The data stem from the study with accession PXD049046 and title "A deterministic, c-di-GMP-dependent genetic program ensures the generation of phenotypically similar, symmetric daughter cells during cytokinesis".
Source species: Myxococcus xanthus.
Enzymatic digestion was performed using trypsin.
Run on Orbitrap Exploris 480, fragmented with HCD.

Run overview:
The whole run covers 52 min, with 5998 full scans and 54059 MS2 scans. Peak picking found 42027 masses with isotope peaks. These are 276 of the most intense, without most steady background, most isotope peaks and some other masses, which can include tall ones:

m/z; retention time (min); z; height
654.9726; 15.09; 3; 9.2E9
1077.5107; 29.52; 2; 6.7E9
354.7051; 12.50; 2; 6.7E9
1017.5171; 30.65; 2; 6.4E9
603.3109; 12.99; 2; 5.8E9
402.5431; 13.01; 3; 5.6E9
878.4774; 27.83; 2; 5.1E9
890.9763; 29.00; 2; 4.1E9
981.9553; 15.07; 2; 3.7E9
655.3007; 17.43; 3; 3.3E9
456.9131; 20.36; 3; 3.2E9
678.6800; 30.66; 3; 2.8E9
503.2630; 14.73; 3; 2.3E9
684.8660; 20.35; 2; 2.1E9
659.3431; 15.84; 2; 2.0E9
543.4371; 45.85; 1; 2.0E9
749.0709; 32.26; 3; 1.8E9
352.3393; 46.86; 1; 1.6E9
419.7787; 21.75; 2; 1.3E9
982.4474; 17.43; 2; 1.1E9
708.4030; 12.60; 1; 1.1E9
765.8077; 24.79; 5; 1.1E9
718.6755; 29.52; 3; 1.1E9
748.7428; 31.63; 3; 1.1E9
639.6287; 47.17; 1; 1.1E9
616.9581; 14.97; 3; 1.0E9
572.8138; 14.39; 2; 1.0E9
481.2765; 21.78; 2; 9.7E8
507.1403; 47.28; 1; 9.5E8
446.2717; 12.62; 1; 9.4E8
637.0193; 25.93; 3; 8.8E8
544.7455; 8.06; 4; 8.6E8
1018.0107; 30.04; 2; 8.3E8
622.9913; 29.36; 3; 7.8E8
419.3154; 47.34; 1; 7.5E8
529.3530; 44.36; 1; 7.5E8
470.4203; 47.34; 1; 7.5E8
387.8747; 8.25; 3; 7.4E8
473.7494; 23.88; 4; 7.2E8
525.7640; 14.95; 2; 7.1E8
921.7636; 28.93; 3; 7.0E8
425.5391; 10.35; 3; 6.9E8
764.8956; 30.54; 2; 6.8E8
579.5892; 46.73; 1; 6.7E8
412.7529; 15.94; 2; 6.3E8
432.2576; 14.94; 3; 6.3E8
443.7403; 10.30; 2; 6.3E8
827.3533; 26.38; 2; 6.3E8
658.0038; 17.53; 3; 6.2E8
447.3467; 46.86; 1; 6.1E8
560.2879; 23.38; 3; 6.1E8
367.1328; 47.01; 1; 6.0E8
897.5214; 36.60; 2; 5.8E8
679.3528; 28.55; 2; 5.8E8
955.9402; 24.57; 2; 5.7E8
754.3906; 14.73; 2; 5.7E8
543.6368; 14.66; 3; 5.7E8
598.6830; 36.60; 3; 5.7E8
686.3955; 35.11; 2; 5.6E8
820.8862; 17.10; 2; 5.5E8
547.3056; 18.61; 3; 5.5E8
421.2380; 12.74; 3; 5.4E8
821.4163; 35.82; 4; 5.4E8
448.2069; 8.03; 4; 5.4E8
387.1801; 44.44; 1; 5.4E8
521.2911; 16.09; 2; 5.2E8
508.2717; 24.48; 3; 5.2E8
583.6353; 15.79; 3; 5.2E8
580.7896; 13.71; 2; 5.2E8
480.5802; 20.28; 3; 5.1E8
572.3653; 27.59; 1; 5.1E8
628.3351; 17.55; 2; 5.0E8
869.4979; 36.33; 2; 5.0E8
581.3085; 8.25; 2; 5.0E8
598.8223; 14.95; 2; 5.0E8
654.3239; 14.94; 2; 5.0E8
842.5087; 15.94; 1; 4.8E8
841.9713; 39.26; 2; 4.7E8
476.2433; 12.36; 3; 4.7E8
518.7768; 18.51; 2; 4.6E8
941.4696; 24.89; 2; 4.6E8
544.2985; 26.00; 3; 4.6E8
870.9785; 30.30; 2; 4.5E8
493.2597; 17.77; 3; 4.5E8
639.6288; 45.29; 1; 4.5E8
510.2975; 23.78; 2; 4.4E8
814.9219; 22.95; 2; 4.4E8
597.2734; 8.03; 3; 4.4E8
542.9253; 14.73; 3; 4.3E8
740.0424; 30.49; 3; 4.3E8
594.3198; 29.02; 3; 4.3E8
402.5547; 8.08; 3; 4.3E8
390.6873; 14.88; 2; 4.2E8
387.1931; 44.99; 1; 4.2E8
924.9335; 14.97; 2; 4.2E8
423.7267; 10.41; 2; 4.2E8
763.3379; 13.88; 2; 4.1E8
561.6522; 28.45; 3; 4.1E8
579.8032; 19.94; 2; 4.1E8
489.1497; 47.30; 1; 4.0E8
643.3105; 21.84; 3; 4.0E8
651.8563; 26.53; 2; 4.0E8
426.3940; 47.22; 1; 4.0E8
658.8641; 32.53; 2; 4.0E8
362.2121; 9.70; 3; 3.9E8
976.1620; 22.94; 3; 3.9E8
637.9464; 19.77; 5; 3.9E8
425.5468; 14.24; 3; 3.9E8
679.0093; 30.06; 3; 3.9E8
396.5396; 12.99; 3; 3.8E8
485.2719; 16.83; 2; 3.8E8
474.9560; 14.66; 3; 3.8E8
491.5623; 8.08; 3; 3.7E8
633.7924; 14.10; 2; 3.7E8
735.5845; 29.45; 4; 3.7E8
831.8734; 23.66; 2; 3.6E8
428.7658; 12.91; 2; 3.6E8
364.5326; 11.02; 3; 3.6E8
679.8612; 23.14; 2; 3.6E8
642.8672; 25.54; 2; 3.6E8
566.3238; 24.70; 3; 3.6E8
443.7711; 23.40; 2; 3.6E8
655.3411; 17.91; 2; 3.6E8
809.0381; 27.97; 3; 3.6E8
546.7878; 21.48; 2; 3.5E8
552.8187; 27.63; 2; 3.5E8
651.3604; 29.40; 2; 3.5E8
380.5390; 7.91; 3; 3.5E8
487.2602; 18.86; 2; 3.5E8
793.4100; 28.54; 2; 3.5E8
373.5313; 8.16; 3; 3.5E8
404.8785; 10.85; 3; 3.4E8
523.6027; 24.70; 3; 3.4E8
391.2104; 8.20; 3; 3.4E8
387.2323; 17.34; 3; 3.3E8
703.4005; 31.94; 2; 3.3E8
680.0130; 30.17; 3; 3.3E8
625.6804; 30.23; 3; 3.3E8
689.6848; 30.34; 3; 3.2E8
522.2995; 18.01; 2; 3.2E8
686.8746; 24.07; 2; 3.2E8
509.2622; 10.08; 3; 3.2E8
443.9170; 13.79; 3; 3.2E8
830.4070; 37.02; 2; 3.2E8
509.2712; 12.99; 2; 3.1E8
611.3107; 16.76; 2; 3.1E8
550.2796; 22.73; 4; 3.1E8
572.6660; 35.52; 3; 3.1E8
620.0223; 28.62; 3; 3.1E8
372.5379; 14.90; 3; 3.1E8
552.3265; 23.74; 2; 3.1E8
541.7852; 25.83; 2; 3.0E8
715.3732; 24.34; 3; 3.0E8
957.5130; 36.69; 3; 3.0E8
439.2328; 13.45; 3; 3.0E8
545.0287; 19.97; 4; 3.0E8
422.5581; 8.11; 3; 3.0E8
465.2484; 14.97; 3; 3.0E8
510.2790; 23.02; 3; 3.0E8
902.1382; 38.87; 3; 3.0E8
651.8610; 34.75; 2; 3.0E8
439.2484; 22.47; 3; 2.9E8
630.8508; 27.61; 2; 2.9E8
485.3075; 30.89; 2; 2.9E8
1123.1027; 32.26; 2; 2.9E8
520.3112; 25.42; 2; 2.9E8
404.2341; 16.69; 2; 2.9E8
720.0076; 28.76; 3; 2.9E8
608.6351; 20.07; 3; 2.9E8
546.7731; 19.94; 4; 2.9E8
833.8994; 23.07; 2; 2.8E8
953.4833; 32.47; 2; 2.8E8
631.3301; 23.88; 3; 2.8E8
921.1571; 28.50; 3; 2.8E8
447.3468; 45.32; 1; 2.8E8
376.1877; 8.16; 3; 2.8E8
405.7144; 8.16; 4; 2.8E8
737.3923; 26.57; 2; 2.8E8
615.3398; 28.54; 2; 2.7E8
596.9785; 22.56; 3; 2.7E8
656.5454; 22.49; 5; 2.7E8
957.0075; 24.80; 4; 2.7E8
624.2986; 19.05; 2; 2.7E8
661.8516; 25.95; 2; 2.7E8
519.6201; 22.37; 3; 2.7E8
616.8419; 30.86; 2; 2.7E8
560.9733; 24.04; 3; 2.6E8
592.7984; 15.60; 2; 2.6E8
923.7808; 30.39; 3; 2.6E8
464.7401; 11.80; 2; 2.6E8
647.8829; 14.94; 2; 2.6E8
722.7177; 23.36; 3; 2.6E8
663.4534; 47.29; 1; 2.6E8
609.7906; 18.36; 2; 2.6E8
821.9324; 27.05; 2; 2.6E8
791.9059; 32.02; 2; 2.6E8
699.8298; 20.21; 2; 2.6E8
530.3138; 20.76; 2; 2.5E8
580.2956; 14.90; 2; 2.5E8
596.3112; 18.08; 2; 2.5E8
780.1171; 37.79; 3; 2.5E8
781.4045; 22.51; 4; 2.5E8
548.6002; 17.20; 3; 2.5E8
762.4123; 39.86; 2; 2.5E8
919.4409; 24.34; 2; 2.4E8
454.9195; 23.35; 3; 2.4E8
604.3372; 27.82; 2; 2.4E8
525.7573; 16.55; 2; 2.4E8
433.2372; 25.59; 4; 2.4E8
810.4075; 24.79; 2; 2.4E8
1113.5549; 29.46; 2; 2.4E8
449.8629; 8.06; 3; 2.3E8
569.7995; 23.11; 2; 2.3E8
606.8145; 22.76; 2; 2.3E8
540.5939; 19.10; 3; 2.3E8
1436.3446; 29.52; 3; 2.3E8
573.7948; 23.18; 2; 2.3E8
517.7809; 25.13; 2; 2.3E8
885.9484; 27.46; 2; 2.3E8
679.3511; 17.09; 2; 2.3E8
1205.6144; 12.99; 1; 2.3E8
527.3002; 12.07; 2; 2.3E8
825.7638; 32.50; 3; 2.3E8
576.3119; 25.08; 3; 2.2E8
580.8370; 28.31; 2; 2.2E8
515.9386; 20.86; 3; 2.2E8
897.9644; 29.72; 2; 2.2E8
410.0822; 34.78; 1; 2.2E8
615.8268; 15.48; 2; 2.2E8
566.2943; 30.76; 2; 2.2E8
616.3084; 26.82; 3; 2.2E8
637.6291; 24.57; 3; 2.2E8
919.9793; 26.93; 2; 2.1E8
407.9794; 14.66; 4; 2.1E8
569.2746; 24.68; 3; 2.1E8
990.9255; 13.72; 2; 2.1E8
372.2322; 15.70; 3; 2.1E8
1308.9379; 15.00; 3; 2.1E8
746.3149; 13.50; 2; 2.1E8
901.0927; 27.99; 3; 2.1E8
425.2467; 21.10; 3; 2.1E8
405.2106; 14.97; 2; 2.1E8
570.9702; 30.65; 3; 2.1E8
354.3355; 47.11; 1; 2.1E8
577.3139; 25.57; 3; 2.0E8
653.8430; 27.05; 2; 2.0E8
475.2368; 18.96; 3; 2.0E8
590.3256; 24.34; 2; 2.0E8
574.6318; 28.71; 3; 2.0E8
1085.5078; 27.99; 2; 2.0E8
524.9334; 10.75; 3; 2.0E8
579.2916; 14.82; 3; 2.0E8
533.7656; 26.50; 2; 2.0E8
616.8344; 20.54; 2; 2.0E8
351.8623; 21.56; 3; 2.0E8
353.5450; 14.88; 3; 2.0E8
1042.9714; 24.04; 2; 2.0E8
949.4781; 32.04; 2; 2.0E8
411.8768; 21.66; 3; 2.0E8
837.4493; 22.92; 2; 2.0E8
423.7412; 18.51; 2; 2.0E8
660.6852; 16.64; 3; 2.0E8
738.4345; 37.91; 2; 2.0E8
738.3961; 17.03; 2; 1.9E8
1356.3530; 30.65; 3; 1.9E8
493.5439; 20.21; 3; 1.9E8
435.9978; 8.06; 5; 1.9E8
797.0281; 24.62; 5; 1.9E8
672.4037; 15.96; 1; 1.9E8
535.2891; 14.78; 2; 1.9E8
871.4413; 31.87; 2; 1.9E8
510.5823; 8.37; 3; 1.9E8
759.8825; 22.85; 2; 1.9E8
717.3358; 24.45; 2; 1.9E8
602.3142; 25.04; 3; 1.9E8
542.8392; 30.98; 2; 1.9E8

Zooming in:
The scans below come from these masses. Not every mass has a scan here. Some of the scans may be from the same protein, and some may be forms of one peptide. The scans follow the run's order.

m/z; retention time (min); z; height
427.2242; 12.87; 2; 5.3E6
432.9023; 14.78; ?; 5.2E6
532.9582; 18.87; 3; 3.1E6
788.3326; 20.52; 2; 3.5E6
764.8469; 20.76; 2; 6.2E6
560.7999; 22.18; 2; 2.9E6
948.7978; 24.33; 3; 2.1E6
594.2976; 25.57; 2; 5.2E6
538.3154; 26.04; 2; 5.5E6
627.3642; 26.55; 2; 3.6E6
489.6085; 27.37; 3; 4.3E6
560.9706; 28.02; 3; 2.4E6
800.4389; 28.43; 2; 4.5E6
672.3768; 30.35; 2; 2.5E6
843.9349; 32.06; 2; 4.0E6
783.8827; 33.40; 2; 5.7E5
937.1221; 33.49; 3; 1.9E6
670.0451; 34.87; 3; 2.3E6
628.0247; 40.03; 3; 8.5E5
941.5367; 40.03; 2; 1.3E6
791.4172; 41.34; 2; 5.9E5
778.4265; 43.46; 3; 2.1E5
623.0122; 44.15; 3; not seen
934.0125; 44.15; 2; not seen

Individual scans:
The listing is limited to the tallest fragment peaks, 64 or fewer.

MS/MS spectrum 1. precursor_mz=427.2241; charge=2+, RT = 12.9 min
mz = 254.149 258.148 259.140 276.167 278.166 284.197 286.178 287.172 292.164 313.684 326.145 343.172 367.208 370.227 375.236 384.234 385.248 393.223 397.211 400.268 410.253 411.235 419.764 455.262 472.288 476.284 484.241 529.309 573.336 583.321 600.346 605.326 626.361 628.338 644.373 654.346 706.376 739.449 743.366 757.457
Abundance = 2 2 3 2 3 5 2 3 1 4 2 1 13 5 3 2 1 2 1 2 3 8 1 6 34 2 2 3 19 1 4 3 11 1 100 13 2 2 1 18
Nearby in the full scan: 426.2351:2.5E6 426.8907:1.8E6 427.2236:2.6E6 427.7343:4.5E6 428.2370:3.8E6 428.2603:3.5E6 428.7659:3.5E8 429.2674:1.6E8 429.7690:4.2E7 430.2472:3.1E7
Top candidate: FTETSLR - 90%
Protein: Pentapeptide repeat-containing protein (BHS09_18190, A0AAE6KT12)
Fragment assignments:
375.24	y3
476.28	y4
605.33	y5
706.38	y6

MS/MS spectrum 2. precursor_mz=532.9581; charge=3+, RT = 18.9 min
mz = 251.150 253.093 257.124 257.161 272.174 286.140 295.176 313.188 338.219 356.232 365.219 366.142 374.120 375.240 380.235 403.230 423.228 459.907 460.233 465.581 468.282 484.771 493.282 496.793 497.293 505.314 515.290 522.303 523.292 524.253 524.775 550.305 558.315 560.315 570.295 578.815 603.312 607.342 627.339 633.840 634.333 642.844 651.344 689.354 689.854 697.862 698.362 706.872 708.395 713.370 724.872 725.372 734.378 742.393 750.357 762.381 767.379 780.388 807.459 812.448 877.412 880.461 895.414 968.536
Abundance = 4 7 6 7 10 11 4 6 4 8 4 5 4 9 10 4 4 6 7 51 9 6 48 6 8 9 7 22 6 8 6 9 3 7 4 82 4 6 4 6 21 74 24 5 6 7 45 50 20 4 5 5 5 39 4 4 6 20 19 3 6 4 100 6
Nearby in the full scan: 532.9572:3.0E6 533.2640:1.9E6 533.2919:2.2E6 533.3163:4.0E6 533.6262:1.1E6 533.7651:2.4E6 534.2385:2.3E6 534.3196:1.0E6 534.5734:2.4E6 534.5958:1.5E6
Top candidate: LAQQGNPEAIRFPR - 99%
Protein: tRNA N6-adenosine threonylcarbamoyltransferase (tsaD, A0AAE6KRH1)
Fragment assignments:
257.12	internal QQ
272.17	y2
295.18	b3-18
313.19	b3
380.24	y6^2
484.77	y8-17^2
493.28	y8^2
550.31	y9^2
558.32	y4-17
570.30	y10-17^2
578.82	y10^2
633.84	y11-18^2
634.33	y11-17^2
642.84	y11^2
697.86	y12-18^2
698.36	y12-17^2
706.87	y12^2
742.39	y13^2
968.54	y8-17

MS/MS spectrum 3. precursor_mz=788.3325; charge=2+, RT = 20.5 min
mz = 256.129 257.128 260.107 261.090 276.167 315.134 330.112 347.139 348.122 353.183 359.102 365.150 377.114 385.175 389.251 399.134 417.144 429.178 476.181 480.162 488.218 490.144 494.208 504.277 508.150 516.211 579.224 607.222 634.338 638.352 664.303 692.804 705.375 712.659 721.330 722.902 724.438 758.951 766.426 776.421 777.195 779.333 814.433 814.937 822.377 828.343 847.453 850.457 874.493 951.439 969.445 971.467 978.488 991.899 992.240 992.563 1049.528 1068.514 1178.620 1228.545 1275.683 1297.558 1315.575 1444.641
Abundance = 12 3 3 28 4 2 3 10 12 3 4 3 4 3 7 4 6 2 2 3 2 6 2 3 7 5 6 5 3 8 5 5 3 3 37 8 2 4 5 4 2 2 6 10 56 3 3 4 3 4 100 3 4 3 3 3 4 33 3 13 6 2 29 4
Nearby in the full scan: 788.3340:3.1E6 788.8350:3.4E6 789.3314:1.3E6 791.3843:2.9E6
Top candidate: MESC(cam)VFTGC(cam)DLTR - 99%
Protein: Pentapeptide repeat-containing protein (BHS09_18190, A0AAE6KT12)
Fragment assignments:
260.11	internal C(cam)V
261.09	b2
276.17	y2
330.11	b3-18
347.14	internal SC(cam)V
348.12	b3
359.10	internal ESC(cam)-18
377.11	internal ESC(cam)
389.25	y3
476.18	internal ESC(cam)V
480.16	a4
490.14	b4-18
494.21	internal SC(cam)VF
504.28	y4
508.15	b4
579.22	a5
607.22	b5
664.30	y5
721.33	y6
779.33	parent-18^2
822.38	y7
951.44	y8-18
969.45	y8
1068.51	y9
1228.55	y10
1297.56	y11-18
1315.58	y11

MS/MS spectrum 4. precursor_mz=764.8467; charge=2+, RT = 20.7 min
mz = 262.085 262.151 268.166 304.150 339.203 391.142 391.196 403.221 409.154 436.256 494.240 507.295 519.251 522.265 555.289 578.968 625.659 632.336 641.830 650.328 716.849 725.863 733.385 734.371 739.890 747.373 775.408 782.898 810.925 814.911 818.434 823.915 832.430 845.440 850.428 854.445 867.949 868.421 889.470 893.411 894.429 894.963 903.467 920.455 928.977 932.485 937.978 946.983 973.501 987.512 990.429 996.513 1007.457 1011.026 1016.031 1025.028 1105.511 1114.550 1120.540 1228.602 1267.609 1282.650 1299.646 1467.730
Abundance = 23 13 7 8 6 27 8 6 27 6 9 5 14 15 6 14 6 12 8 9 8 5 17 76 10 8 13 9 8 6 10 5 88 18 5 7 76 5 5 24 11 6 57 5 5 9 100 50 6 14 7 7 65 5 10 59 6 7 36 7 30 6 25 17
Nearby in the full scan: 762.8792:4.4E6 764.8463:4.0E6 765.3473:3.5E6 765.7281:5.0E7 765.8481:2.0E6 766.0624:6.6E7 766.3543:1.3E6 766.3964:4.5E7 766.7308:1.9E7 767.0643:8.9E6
Top candidate: C(cam)TFLNC(cam)TLQESR - 99%
Protein: Pentapeptide repeat-containing protein (BHS09_18190, A0AAE6KT12)
Fragment assignments:
262.09	b2
262.15	y2
391.14	b3-18
391.20	y3
409.15	b3
519.25	y4
632.34	y5
733.39	y6
893.41	y7
990.43	y8-17
1007.46	y8
1120.54	y9
1267.61	y10

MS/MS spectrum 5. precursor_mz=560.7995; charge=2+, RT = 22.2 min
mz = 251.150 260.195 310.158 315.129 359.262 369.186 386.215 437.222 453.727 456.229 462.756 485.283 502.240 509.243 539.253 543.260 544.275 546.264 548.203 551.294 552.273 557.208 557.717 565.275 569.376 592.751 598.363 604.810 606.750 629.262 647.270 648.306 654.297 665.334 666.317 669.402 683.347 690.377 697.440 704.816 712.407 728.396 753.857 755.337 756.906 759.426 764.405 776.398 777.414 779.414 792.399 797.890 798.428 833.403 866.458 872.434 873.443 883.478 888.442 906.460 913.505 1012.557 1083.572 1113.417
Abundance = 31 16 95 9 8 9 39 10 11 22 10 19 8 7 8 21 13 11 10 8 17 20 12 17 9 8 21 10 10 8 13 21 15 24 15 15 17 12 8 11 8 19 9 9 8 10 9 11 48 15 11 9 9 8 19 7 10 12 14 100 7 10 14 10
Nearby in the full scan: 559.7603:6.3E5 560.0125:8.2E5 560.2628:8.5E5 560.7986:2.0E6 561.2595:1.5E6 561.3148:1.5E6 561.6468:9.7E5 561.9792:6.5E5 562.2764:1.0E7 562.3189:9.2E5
Top candidate: TLESMEAVIK - 99%
Protein: protein-secreting ATPase (BHS09_12040, A0AAE6FYR2)
Fragment assignments:
260.20	y2
359.26	y3
453.73	y8^2
552.27	parent-17^2
690.38	y6
777.41	y7
888.44	y8-18
906.46	y8

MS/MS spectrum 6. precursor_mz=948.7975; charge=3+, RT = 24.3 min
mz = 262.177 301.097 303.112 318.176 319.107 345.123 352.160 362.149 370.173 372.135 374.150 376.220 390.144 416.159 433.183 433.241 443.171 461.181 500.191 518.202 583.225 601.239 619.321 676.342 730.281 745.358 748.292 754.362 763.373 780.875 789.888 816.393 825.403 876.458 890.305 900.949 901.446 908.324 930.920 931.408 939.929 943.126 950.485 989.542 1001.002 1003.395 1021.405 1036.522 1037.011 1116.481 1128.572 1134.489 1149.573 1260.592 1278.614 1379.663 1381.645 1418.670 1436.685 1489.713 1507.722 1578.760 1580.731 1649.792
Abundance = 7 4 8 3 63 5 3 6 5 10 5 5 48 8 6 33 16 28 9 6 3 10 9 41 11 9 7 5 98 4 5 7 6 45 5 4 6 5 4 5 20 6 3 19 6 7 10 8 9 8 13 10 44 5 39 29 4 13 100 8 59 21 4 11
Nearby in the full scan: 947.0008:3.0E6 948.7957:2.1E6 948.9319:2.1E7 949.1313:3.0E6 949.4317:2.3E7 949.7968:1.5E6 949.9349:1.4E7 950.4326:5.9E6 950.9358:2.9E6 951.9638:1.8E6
Top candidate: TTESK(bio)ATVTNDDVKPLSGPEMLER - 40%
Protein: Tetratricopeptide repeat protein (MXAN_2461, Q1D9J2), if the peptide is right
Fragment assignments:
900.95	y16^2
901.45	y16^2 isotope
943.13	parent-17^3
950.49	y17^2
1001.00	y18^2
1036.52	y19^2
1128.57	y10

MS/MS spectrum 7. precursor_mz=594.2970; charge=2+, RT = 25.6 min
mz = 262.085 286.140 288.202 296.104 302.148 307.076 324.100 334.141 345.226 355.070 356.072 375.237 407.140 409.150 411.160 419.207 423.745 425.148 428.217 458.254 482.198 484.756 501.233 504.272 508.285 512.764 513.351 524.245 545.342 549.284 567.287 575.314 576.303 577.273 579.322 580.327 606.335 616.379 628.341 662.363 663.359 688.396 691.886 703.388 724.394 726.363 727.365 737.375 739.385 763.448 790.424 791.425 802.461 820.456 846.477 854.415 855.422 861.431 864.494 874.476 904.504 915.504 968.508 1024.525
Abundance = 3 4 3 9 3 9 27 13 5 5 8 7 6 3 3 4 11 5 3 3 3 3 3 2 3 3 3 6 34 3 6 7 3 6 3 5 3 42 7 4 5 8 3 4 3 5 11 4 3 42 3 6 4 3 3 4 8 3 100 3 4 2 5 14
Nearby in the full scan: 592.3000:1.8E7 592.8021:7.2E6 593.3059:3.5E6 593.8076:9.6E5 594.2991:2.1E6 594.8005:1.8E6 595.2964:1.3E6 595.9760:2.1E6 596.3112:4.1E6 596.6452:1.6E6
Top candidate: YC(cam)TFAGLSLR - 99%
Protein: Pentapeptide repeat-containing protein (BHS09_18190, A0AAE6KT12)
Fragment assignments:
262.09	internal C(cam)T
288.20	y2
296.10	a2
324.10	b2
375.24	y3
407.14	b3-18
423.75	y8-18^2
425.15	b3
512.76	y9^2
545.34	y5
616.38	y6
763.45	y7
846.48	y8-18
864.49	y8
1024.53	y9

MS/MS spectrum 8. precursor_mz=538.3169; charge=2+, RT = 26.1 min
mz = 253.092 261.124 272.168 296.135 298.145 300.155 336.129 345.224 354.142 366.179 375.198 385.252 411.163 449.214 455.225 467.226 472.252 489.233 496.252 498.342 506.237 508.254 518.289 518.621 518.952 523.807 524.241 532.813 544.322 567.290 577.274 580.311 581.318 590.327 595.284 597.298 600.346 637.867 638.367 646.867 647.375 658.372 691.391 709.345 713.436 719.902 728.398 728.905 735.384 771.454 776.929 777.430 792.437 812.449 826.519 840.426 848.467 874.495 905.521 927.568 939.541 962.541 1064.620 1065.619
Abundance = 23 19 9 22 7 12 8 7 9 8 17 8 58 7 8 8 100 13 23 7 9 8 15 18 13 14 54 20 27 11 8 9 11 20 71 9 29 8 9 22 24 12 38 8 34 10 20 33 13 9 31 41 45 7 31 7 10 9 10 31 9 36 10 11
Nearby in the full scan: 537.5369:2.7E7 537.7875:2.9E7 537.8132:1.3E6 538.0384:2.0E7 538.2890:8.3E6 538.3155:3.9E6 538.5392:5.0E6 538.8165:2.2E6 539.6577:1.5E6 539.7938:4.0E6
Top candidate: IGLTFAQGLR - 90%
Protein: protein-secreting ATPase (BHS09_12040, A0AAE6FYR2)
Fragment assignments:
345.22	y3
544.32	y5
691.39	y6
792.44	y7
905.52	y8
962.54	y9
Looks chimeric with: SHADLAPYIDHTLLKPEAR, charge 4, m/z 537.54; its peaks: b3 296.14, y3 375.20, b4 411.16, y4 472.25, b6 595.28, y5 600.35, y6 713.44, y7 826.52, y8 927.57, y9 1064.62

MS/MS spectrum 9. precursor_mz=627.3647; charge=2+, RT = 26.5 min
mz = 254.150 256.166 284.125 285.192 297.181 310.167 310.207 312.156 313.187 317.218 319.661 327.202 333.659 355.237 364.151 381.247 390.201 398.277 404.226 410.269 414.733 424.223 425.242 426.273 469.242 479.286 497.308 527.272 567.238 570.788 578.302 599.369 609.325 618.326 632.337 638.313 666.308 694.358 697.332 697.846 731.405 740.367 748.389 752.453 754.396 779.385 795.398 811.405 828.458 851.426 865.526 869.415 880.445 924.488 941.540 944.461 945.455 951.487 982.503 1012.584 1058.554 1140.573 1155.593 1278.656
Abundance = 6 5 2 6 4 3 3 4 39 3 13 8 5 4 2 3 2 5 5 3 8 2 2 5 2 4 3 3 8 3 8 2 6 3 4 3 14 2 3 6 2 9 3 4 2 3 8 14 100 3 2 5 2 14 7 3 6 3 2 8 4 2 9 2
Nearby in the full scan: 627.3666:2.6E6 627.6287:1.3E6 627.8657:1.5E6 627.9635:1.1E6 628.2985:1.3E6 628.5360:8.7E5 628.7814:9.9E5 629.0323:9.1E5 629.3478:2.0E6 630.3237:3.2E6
Top candidate: AAVAIPVLDATGR - 99%
Protein: GAF domain-containing protein (HNV28_20560, A0A7Y4IKX0)
Fragment assignments:
285.19	a4
313.19	b4
355.24	internal AVAI
381.25	internal VAIP
398.28	a5
404.23	y4
414.73	y8^2
425.24	internal PVLD
426.27	b5
632.34	y6
731.41	y7
828.46	y8
941.54	y9
1012.58	y10

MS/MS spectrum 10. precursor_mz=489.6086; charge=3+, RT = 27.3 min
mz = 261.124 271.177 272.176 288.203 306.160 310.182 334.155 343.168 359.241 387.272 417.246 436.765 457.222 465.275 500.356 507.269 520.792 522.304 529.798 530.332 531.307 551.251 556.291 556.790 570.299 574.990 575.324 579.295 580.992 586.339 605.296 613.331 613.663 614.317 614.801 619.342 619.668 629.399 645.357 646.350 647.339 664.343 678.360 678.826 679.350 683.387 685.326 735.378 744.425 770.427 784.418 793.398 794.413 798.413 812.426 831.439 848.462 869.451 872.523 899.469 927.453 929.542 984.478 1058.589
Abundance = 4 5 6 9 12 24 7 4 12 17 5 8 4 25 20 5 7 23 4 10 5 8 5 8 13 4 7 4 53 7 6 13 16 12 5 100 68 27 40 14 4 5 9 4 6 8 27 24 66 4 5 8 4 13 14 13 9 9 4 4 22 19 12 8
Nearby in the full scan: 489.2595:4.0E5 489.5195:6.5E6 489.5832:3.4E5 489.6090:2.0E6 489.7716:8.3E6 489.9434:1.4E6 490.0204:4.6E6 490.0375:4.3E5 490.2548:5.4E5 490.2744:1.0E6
Top candidate: ALGHQLDLPYLAR - 90%
Protein: protein-secreting ATPase (BHS09_12040, A0AAE6FYR2)
Fragment assignments:
310.18	y5^2
359.24	y3
507.27	b5
522.30	y4
735.38	b7
831.44	b8-17
848.46	b8
Looks chimeric with: VDGQRVEIEGKDEIVLR, charge 4, m/z 489.52; its peaks: y2 288.20, y3 387.27, y4 500.36, y5 629.40, y6 744.43, y7 872.52, y8 929.54, y9 1058.59

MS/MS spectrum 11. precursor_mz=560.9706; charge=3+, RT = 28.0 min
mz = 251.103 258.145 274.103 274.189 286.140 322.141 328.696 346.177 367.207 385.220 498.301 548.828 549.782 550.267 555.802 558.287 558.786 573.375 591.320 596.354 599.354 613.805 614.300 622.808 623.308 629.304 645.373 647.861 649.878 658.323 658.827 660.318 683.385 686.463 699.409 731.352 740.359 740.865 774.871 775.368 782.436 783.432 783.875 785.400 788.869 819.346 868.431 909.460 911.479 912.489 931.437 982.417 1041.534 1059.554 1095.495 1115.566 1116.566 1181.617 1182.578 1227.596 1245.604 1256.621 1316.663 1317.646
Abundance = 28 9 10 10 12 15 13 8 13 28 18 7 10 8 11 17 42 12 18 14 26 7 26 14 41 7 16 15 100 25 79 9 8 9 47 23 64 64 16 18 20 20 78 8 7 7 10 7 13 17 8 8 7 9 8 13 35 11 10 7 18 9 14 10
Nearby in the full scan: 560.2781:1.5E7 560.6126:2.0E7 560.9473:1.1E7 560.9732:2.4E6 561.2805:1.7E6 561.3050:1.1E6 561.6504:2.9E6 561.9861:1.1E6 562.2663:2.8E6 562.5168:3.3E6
Top candidate: LSDALADGDHILATIR - 90%
Protein: Polyketide synthase (MXAN_4527, Q1D3S8)
Fragment assignments:
555.80	y10^2
573.38	y5
591.32	y11^2
647.86	y12^2
683.39	y13^2
686.46	y6
1181.62	y11
Looks chimeric with: LSYAEGFEHFLHTK, charge 3, m/z 560.28; its peaks: y3 385.22, y5 645.37, y6 782.44, y7 911.48, y9 1115.57

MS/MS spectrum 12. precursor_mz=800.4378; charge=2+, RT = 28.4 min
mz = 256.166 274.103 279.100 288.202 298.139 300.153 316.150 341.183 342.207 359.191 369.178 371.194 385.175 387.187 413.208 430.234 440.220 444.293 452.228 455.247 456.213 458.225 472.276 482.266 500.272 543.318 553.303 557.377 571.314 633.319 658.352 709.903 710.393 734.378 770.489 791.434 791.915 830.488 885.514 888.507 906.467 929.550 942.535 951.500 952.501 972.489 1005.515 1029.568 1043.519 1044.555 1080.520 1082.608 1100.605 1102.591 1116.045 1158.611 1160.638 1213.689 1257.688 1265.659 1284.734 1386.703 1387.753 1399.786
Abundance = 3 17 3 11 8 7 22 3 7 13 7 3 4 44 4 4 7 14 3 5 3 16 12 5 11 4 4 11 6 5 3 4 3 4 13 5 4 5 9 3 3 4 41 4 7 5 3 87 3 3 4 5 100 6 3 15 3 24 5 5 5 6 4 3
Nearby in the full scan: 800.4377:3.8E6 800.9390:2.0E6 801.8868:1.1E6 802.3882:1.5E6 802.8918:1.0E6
Top candidate: LSDALASGDNVLGVIR - 99%
Protein: Polyketide synthase (MXAN_4527, Q1D3S8)
Fragment assignments:
256.17	internal ALA
274.10	internal SDA
288.20	y2
298.14	b3-18
300.15	internal DAL
316.15	b3
359.19	a4
369.18	b4-18
371.19	internal DALA
387.19	b4
444.29	y4
472.28	a5
500.27	b5
553.30	b6-18
557.38	y5
770.49	y7
791.43	parent-18^2
885.51	y8
942.54	y9
1029.57	y10
1100.61	y11
1213.69	y12
1284.73	y13

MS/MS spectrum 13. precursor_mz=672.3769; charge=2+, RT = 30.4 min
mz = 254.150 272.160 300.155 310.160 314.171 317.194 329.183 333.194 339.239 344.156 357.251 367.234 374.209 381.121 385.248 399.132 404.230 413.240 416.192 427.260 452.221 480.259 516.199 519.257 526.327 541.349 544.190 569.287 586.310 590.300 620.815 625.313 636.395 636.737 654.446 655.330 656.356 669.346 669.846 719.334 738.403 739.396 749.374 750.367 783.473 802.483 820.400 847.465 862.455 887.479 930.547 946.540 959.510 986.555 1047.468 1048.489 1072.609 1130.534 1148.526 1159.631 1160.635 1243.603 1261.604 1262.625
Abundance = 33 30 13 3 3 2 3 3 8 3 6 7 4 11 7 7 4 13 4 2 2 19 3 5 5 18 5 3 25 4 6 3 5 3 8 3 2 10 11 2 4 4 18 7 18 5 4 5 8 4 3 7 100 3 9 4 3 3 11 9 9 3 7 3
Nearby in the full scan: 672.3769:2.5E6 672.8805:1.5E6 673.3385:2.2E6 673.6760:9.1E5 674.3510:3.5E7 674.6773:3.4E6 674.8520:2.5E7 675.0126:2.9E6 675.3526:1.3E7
Top candidate: LASLPLYPWQR - 99%
Protein: Polyketide synthase (MXAN_4527, Q1D3S8)
Fragment assignments:
254.15	b3-18
272.16	b3
357.25	a4
367.23	b4-18
374.21	internal PLY
385.25	b4
480.26	y7^2
569.29	y4-17
586.31	y4
749.37	y5
862.46	y6
959.51	y7
1072.61	y8
1159.63	y9
1160.64	y9 isotope

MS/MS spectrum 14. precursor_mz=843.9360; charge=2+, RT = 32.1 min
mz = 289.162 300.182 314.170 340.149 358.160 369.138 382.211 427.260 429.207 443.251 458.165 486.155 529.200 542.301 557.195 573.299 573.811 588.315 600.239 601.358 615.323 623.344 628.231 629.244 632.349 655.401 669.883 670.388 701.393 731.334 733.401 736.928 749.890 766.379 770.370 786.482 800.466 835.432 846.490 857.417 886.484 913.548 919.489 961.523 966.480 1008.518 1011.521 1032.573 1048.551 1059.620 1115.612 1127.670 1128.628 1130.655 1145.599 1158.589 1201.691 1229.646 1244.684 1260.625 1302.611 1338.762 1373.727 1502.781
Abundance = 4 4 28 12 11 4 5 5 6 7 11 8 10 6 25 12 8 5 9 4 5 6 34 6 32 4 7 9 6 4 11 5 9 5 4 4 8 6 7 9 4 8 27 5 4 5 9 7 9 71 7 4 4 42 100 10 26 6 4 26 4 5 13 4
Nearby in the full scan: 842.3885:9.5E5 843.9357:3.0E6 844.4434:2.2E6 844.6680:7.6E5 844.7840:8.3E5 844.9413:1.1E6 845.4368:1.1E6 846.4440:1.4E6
Top candidate: AIELDPSDLTPFVNR - 99%
Protein: Tetratricopeptide repeat protein (MXAN_2461, Q1D9J2)
Fragment assignments:
289.16	y2
314.17	b3
340.15	internal ELD-18
358.16	internal ELD
427.26	b4
573.30	y10^2
615.32	y5-17
632.35	y5
733.40	y6
835.43	parent-17^2
846.49	y7
961.52	y8
1048.55	y9
1145.60	y10
1260.63	y11
1373.73	y12
Looks chimeric with: GMC(cam)HAAPGIIYLLDR, charge 2, m/z 843.93; its peaks: b5 557.20, b6 628.23, y9 1059.62, y10 1130.66, y11 1201.69, y12 1338.76

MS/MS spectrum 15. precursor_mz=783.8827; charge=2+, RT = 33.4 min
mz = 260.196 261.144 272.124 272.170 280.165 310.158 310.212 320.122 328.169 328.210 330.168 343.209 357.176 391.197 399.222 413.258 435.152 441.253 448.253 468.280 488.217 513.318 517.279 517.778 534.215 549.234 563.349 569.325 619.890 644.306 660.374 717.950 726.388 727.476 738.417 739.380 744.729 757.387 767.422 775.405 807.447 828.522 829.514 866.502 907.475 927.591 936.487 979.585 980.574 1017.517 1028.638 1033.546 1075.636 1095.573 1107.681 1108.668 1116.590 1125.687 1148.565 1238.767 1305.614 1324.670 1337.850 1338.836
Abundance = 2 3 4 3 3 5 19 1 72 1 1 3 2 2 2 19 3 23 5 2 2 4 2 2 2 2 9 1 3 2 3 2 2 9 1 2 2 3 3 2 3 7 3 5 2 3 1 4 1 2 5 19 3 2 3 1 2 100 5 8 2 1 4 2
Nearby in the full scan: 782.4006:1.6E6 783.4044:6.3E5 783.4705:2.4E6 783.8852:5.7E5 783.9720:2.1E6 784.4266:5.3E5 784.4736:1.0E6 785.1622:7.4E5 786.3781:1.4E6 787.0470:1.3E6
Top candidate: VDGFDPEFFGIAPR - 90%
Protein: Polyketide synthase (MXAN_4527, Q1D3S8)
Fragment assignments:
272.12	b3
272.17	y2
343.21	y3
513.32	y5
517.28	y9^2
517.78	y9^2 isotope
534.22	b5
660.37	y6
807.45	y7
936.49	y8
1033.55	y9
1148.57	y10
Looks chimeric with: MPVIPTVTPTGLVLK, charge 2, m/z 783.47; its peaks: y2 260.20, b3 328.17, b4 441.25, b7 738.42, y11 1125.69, y12 1238.77

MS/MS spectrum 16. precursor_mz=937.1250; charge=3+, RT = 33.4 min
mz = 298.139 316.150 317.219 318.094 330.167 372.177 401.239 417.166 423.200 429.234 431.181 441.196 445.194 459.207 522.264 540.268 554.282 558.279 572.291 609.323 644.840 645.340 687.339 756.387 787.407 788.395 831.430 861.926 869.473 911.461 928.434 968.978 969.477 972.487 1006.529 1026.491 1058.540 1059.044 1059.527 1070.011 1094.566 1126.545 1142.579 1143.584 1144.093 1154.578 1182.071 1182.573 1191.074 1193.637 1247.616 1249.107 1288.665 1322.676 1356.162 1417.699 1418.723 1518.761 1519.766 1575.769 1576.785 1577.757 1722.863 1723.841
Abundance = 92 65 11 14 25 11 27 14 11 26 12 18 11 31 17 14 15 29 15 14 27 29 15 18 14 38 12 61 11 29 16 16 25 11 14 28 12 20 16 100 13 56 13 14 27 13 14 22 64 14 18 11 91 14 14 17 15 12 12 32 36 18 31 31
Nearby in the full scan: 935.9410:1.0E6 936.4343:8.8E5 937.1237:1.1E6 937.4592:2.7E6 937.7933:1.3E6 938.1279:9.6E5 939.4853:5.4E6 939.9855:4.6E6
Top candidate: VSEIELSDDVFGTEPNAHLFYEVAK - 99%
Protein: Large ribosomal subunit protein uL4 (rplD, Q1D774)
Fragment assignments:
298.14	b3-18
316.15	b3
317.22	y3
318.09	internal SDD
330.17	internal SEI
372.18	internal EIE
401.24	a4
429.23	b4
431.18	internal LSDD
445.19	internal ELSD
459.21	internal SEIE
540.27	b5-18
558.28	b5
609.32	y5
644.84	y11^2
645.34	y11^2 isotope
756.39	y6
788.40	y14^2
861.93	y15^2
869.47	y7
911.46	y16^2
968.98	y17^2
969.48	y17^2 isotope
1006.53	y8
1026.49	y18^2
1070.01	y19^2
1126.55	y20^2
1182.07	y21-18^2
1182.57	b21^2
1191.07	y21^2
1247.62	y22^2
1288.67	y11
1417.70	y12
1518.76	y13
1519.77	y13 isotope
1575.77	y14
1576.79	y14 isotope
1722.86	y15

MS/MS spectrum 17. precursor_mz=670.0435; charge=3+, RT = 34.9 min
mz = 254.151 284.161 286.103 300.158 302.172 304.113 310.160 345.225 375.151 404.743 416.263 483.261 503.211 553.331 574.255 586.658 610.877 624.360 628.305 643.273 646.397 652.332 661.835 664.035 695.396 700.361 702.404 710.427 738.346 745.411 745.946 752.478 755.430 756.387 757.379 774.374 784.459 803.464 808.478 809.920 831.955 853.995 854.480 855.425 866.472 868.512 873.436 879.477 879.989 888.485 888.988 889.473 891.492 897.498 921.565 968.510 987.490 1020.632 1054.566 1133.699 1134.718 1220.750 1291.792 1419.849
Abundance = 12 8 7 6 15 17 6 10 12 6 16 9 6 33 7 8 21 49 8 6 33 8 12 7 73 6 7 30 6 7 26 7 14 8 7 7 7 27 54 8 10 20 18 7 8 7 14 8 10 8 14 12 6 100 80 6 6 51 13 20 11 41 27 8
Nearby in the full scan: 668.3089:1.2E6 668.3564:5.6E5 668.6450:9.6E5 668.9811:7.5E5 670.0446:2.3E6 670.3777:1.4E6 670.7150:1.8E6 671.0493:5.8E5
Top candidate: TLSTDAQASLVLLAAHAAVR - 99%
Protein: Uncharacterized protein (BHS09_09500, A0AAE6KRF7)
Fragment assignments:
284.16	b3-18
286.10	internal STD-18
302.17	b3
304.11	internal STD
345.23	y3
375.15	internal STDA
404.74	y8^2
416.26	y4
610.88	y12^2
624.36	y6
646.40	y13^2
695.40	y7
710.43	y14^2
745.95	y15^2
803.46	y16^2
808.48	y8
888.49	y18-18^2
888.99	y18-17^2
897.50	y18^2
921.57	y9
1020.63	y10
1220.75	y12
1291.79	y13
1419.85	y14

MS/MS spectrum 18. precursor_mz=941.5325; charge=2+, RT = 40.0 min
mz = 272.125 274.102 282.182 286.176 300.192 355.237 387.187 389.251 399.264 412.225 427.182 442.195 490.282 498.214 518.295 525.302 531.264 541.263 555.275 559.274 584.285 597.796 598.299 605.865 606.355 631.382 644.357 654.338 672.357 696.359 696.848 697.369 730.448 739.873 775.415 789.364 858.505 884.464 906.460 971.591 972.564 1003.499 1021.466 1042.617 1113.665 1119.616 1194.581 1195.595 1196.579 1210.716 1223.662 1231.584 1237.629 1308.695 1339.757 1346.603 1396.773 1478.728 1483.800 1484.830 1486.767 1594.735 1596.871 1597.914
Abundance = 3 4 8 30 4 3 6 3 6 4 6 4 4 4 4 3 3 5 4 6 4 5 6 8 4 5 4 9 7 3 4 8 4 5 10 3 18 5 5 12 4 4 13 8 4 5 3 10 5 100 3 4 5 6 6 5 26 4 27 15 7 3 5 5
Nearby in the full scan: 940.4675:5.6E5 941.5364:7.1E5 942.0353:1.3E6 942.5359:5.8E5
Top candidate: SVVLSGEPAALGAVLETLR - 99%
Protein: Polyketide synthase (MXAN_4527, Q1D3S8)
Fragment assignments:
274.10	internal SGE
282.18	internal VLS-18
286.18	b3
300.19	internal VLS
387.19	internal LSGE
389.25	y3
399.26	b4
518.30	y4
525.30	b6-18
605.87	y12^2
631.38	y5
644.36	a7
654.34	b7-18
672.36	b7
730.45	y6
858.51	y8
971.59	y9
1042.62	y10
1113.67	y11
1210.72	y12
1339.76	y13
1396.77	y14
1483.80	y15

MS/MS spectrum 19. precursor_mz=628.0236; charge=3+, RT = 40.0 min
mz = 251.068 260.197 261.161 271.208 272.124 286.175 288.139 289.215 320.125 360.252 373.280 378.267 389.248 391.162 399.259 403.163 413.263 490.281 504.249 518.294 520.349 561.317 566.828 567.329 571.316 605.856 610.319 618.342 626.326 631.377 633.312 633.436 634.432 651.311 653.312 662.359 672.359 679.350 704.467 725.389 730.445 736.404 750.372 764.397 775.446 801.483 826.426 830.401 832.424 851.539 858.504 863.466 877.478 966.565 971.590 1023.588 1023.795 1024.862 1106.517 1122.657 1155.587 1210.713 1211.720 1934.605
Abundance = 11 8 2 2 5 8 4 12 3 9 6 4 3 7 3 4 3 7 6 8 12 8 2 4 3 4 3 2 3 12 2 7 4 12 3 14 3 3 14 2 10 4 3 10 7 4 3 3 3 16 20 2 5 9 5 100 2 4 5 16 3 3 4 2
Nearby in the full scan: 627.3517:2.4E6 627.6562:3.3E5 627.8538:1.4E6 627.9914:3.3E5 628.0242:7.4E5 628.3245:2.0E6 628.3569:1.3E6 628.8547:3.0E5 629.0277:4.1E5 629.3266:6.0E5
The same neutral mass as scan 18, at another charge and at about the same time. Shared peaks include that scan's y3, y4, y5, y6, y8, y9, y12 and y12^2.
Top candidate: SVVLSGEPAALGAVLETLR - 99%
Protein: Polyketide synthase (MXAN_4527, Q1D3S8)
Fragment assignments:
286.18	b3
389.25	y3
399.26	b4
518.29	y4
605.86	y12^2
631.38	y5
672.36	b7
730.45	y6
801.48	y7
858.50	y8
971.59	y9
1210.71	y12
1211.72	y12 isotope
Looks chimeric with: MVGDFAIFLLK, charge 2, m/z 627.35; its peaks: y2 260.20, b3 288.14, y3 373.28, b4 403.16, y4 520.35, y5 633.44, y6 704.47, y7 851.54, y8 966.57, y9 1023.59, y10 1122.66

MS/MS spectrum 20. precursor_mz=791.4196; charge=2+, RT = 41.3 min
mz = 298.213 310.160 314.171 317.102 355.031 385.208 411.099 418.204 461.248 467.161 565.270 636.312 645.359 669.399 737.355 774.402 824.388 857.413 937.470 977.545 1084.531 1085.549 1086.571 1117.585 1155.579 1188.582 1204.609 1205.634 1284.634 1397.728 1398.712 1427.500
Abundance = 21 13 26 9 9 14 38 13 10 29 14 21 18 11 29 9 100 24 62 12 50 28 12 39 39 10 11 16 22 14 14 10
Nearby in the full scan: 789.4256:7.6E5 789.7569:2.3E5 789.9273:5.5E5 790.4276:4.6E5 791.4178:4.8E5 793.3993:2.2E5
Top candidate: AILEAFLSTAFEGGR - 99%
Protein: Ribose 5-phosphate isomerase B (rpiB, A0A4Y6BSR4)
Fragment assignments:
298.21	b3
314.17	internal LEA
418.20	y4
565.27	y5
636.31	y6
645.36	b6
737.36	y7
824.39	y8
937.47	y9
1084.53	y10
1155.58	y11
1284.63	y12
1397.73	y13

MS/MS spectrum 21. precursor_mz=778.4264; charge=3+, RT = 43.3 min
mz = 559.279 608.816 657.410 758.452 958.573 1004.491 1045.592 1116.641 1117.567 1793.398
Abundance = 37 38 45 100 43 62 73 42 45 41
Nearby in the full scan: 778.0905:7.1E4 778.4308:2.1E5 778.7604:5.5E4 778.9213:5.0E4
Top candidate: LVDM(ox)GVEPFLVASSLTGILAQR with an M+1 precursor - 85%
Protein: protein-secreting ATPase (BHS09_12040, A0AAE6FYR2)
Fragment assignments:
657.41	y6
758.45	y7
958.57	y9
1004.49	b9
1045.59	y10
1116.64	y11
1117.57	b10

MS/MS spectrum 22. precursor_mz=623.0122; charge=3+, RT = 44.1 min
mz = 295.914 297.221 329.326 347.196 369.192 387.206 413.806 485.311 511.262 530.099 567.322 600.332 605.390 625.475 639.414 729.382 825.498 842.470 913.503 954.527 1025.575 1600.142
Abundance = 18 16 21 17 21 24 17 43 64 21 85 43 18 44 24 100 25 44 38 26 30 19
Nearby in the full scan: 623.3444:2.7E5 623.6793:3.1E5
Top candidate: LLLEVAWEALEDAGLPK - 90%
Protein: Polyketide synthase (MXAN_4527, Q1D3S8)
Fragment assignments:
485.31	y5
600.33	y6
639.41	b6
729.38	y7
825.50	b7
842.47	y8
913.50	y9
954.53	b8
1025.58	b9

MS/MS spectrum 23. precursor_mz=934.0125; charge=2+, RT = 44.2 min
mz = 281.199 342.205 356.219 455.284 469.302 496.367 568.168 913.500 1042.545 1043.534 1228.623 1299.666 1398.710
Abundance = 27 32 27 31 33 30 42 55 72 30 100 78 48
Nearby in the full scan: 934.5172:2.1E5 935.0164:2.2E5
Top candidate: LLLEVAWEALEDAGLPK - 90%
Protein: Polyketide synthase (MXAN_4527, Q1D3S8)
Fragment assignments:
342.21	internal LEV
356.22	internal LLE
455.28	internal LLEV
469.30	b4
913.50	y9
1042.55	y10
1228.62	y11
1299.67	y12

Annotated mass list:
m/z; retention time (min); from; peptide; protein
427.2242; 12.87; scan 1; FTETSLR; Pentapeptide repeat-containing protein (A0AAE6KT12)
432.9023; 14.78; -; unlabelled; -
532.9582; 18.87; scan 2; LAQQGNPEAIRFPR; tsaD
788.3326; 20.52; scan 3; MESC(cam)VFTGC(cam)DLTR; Pentapeptide repeat-containing protein (A0AAE6KT12)
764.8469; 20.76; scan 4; C(cam)TFLNC(cam)TLQESR; Pentapeptide repeat-containing protein (A0AAE6KT12)
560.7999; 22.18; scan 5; TLESMEAVIK; protein-secreting ATPase (A0AAE6FYR2)
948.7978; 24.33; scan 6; TTESK(bio)ATVTNDDVKPLSGPEMLER (only a guess); Tetratricopeptide repeat protein (Q1D9J2), if the peptide is right
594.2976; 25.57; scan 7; YC(cam)TFAGLSLR; Pentapeptide repeat-containing protein (A0AAE6KT12)
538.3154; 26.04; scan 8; IGLTFAQGLR; protein-secreting ATPase (A0AAE6FYR2)
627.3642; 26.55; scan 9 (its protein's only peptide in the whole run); AAVAIPVLDATGR; GAF domain-containing protein (A0A7Y4IKX0) (rests on one peptide)
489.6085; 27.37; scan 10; ALGHQLDLPYLAR; protein-secreting ATPase (A0AAE6FYR2)
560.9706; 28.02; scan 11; LSDALADGDHILATIR; Polyketide synthase (Q1D3S8)
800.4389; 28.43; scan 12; LSDALASGDNVLGVIR; Polyketide synthase (Q1D3S8)
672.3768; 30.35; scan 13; LASLPLYPWQR; Polyketide synthase (Q1D3S8)
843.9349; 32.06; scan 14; AIELDPSDLTPFVNR; Tetratricopeptide repeat protein (Q1D9J2)
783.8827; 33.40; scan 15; VDGFDPEFFGIAPR; Polyketide synthase (Q1D3S8)
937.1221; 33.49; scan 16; VSEIELSDDVFGTEPNAHLFYEVAK; rplD
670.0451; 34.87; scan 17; TLSTDAQASLVLLAAHAAVR; Uncharacterized protein (A0AAE6KRF7)
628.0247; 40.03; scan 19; SVVLSGEPAALGAVLETLR; Polyketide synthase (Q1D3S8)
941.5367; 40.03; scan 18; SVVLSGEPAALGAVLETLR; Polyketide synthase (Q1D3S8)
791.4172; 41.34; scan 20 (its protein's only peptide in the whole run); AILEAFLSTAFEGGR; rpiB (rests on one peptide)
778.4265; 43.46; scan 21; LVDM(ox)GVEPFLVASSLTGILAQR with an M+1 precursor; protein-secreting ATPase (A0AAE6FYR2)
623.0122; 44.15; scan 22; LLLEVAWEALEDAGLPK; Polyketide synthase (Q1D3S8)
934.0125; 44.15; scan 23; LLLEVAWEALEDAGLPK; Polyketide synthase (Q1D3S8)

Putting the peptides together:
- Scans 1, 3, 4 and 7: 4 peptides of Pentapeptide repeat-containing protein (BHS09_18190, A0AAE6KT12). These scans cover residues 35-46, 52-64, 67-73 and 105-114 of its 211 residues.
- Scans 5, 8, 10 and 21: 4 peptides of protein-secreting ATPase (BHS09_12040, A0AAE6FYR2). These scans cover residues 88-100, 339-348, 405-414 and 464-485 of its 605 residues.
- Scans 11, 12, 13, 15, 18, 19, 22 and 23: 6 peptides of Polyketide synthase (MXAN_4527, Q1D3S8). These scans cover residues 277-292, 1907-1920, 1931-1947, 2086-2101, 2530-2548 and 2701-2711 of its 5182 residues.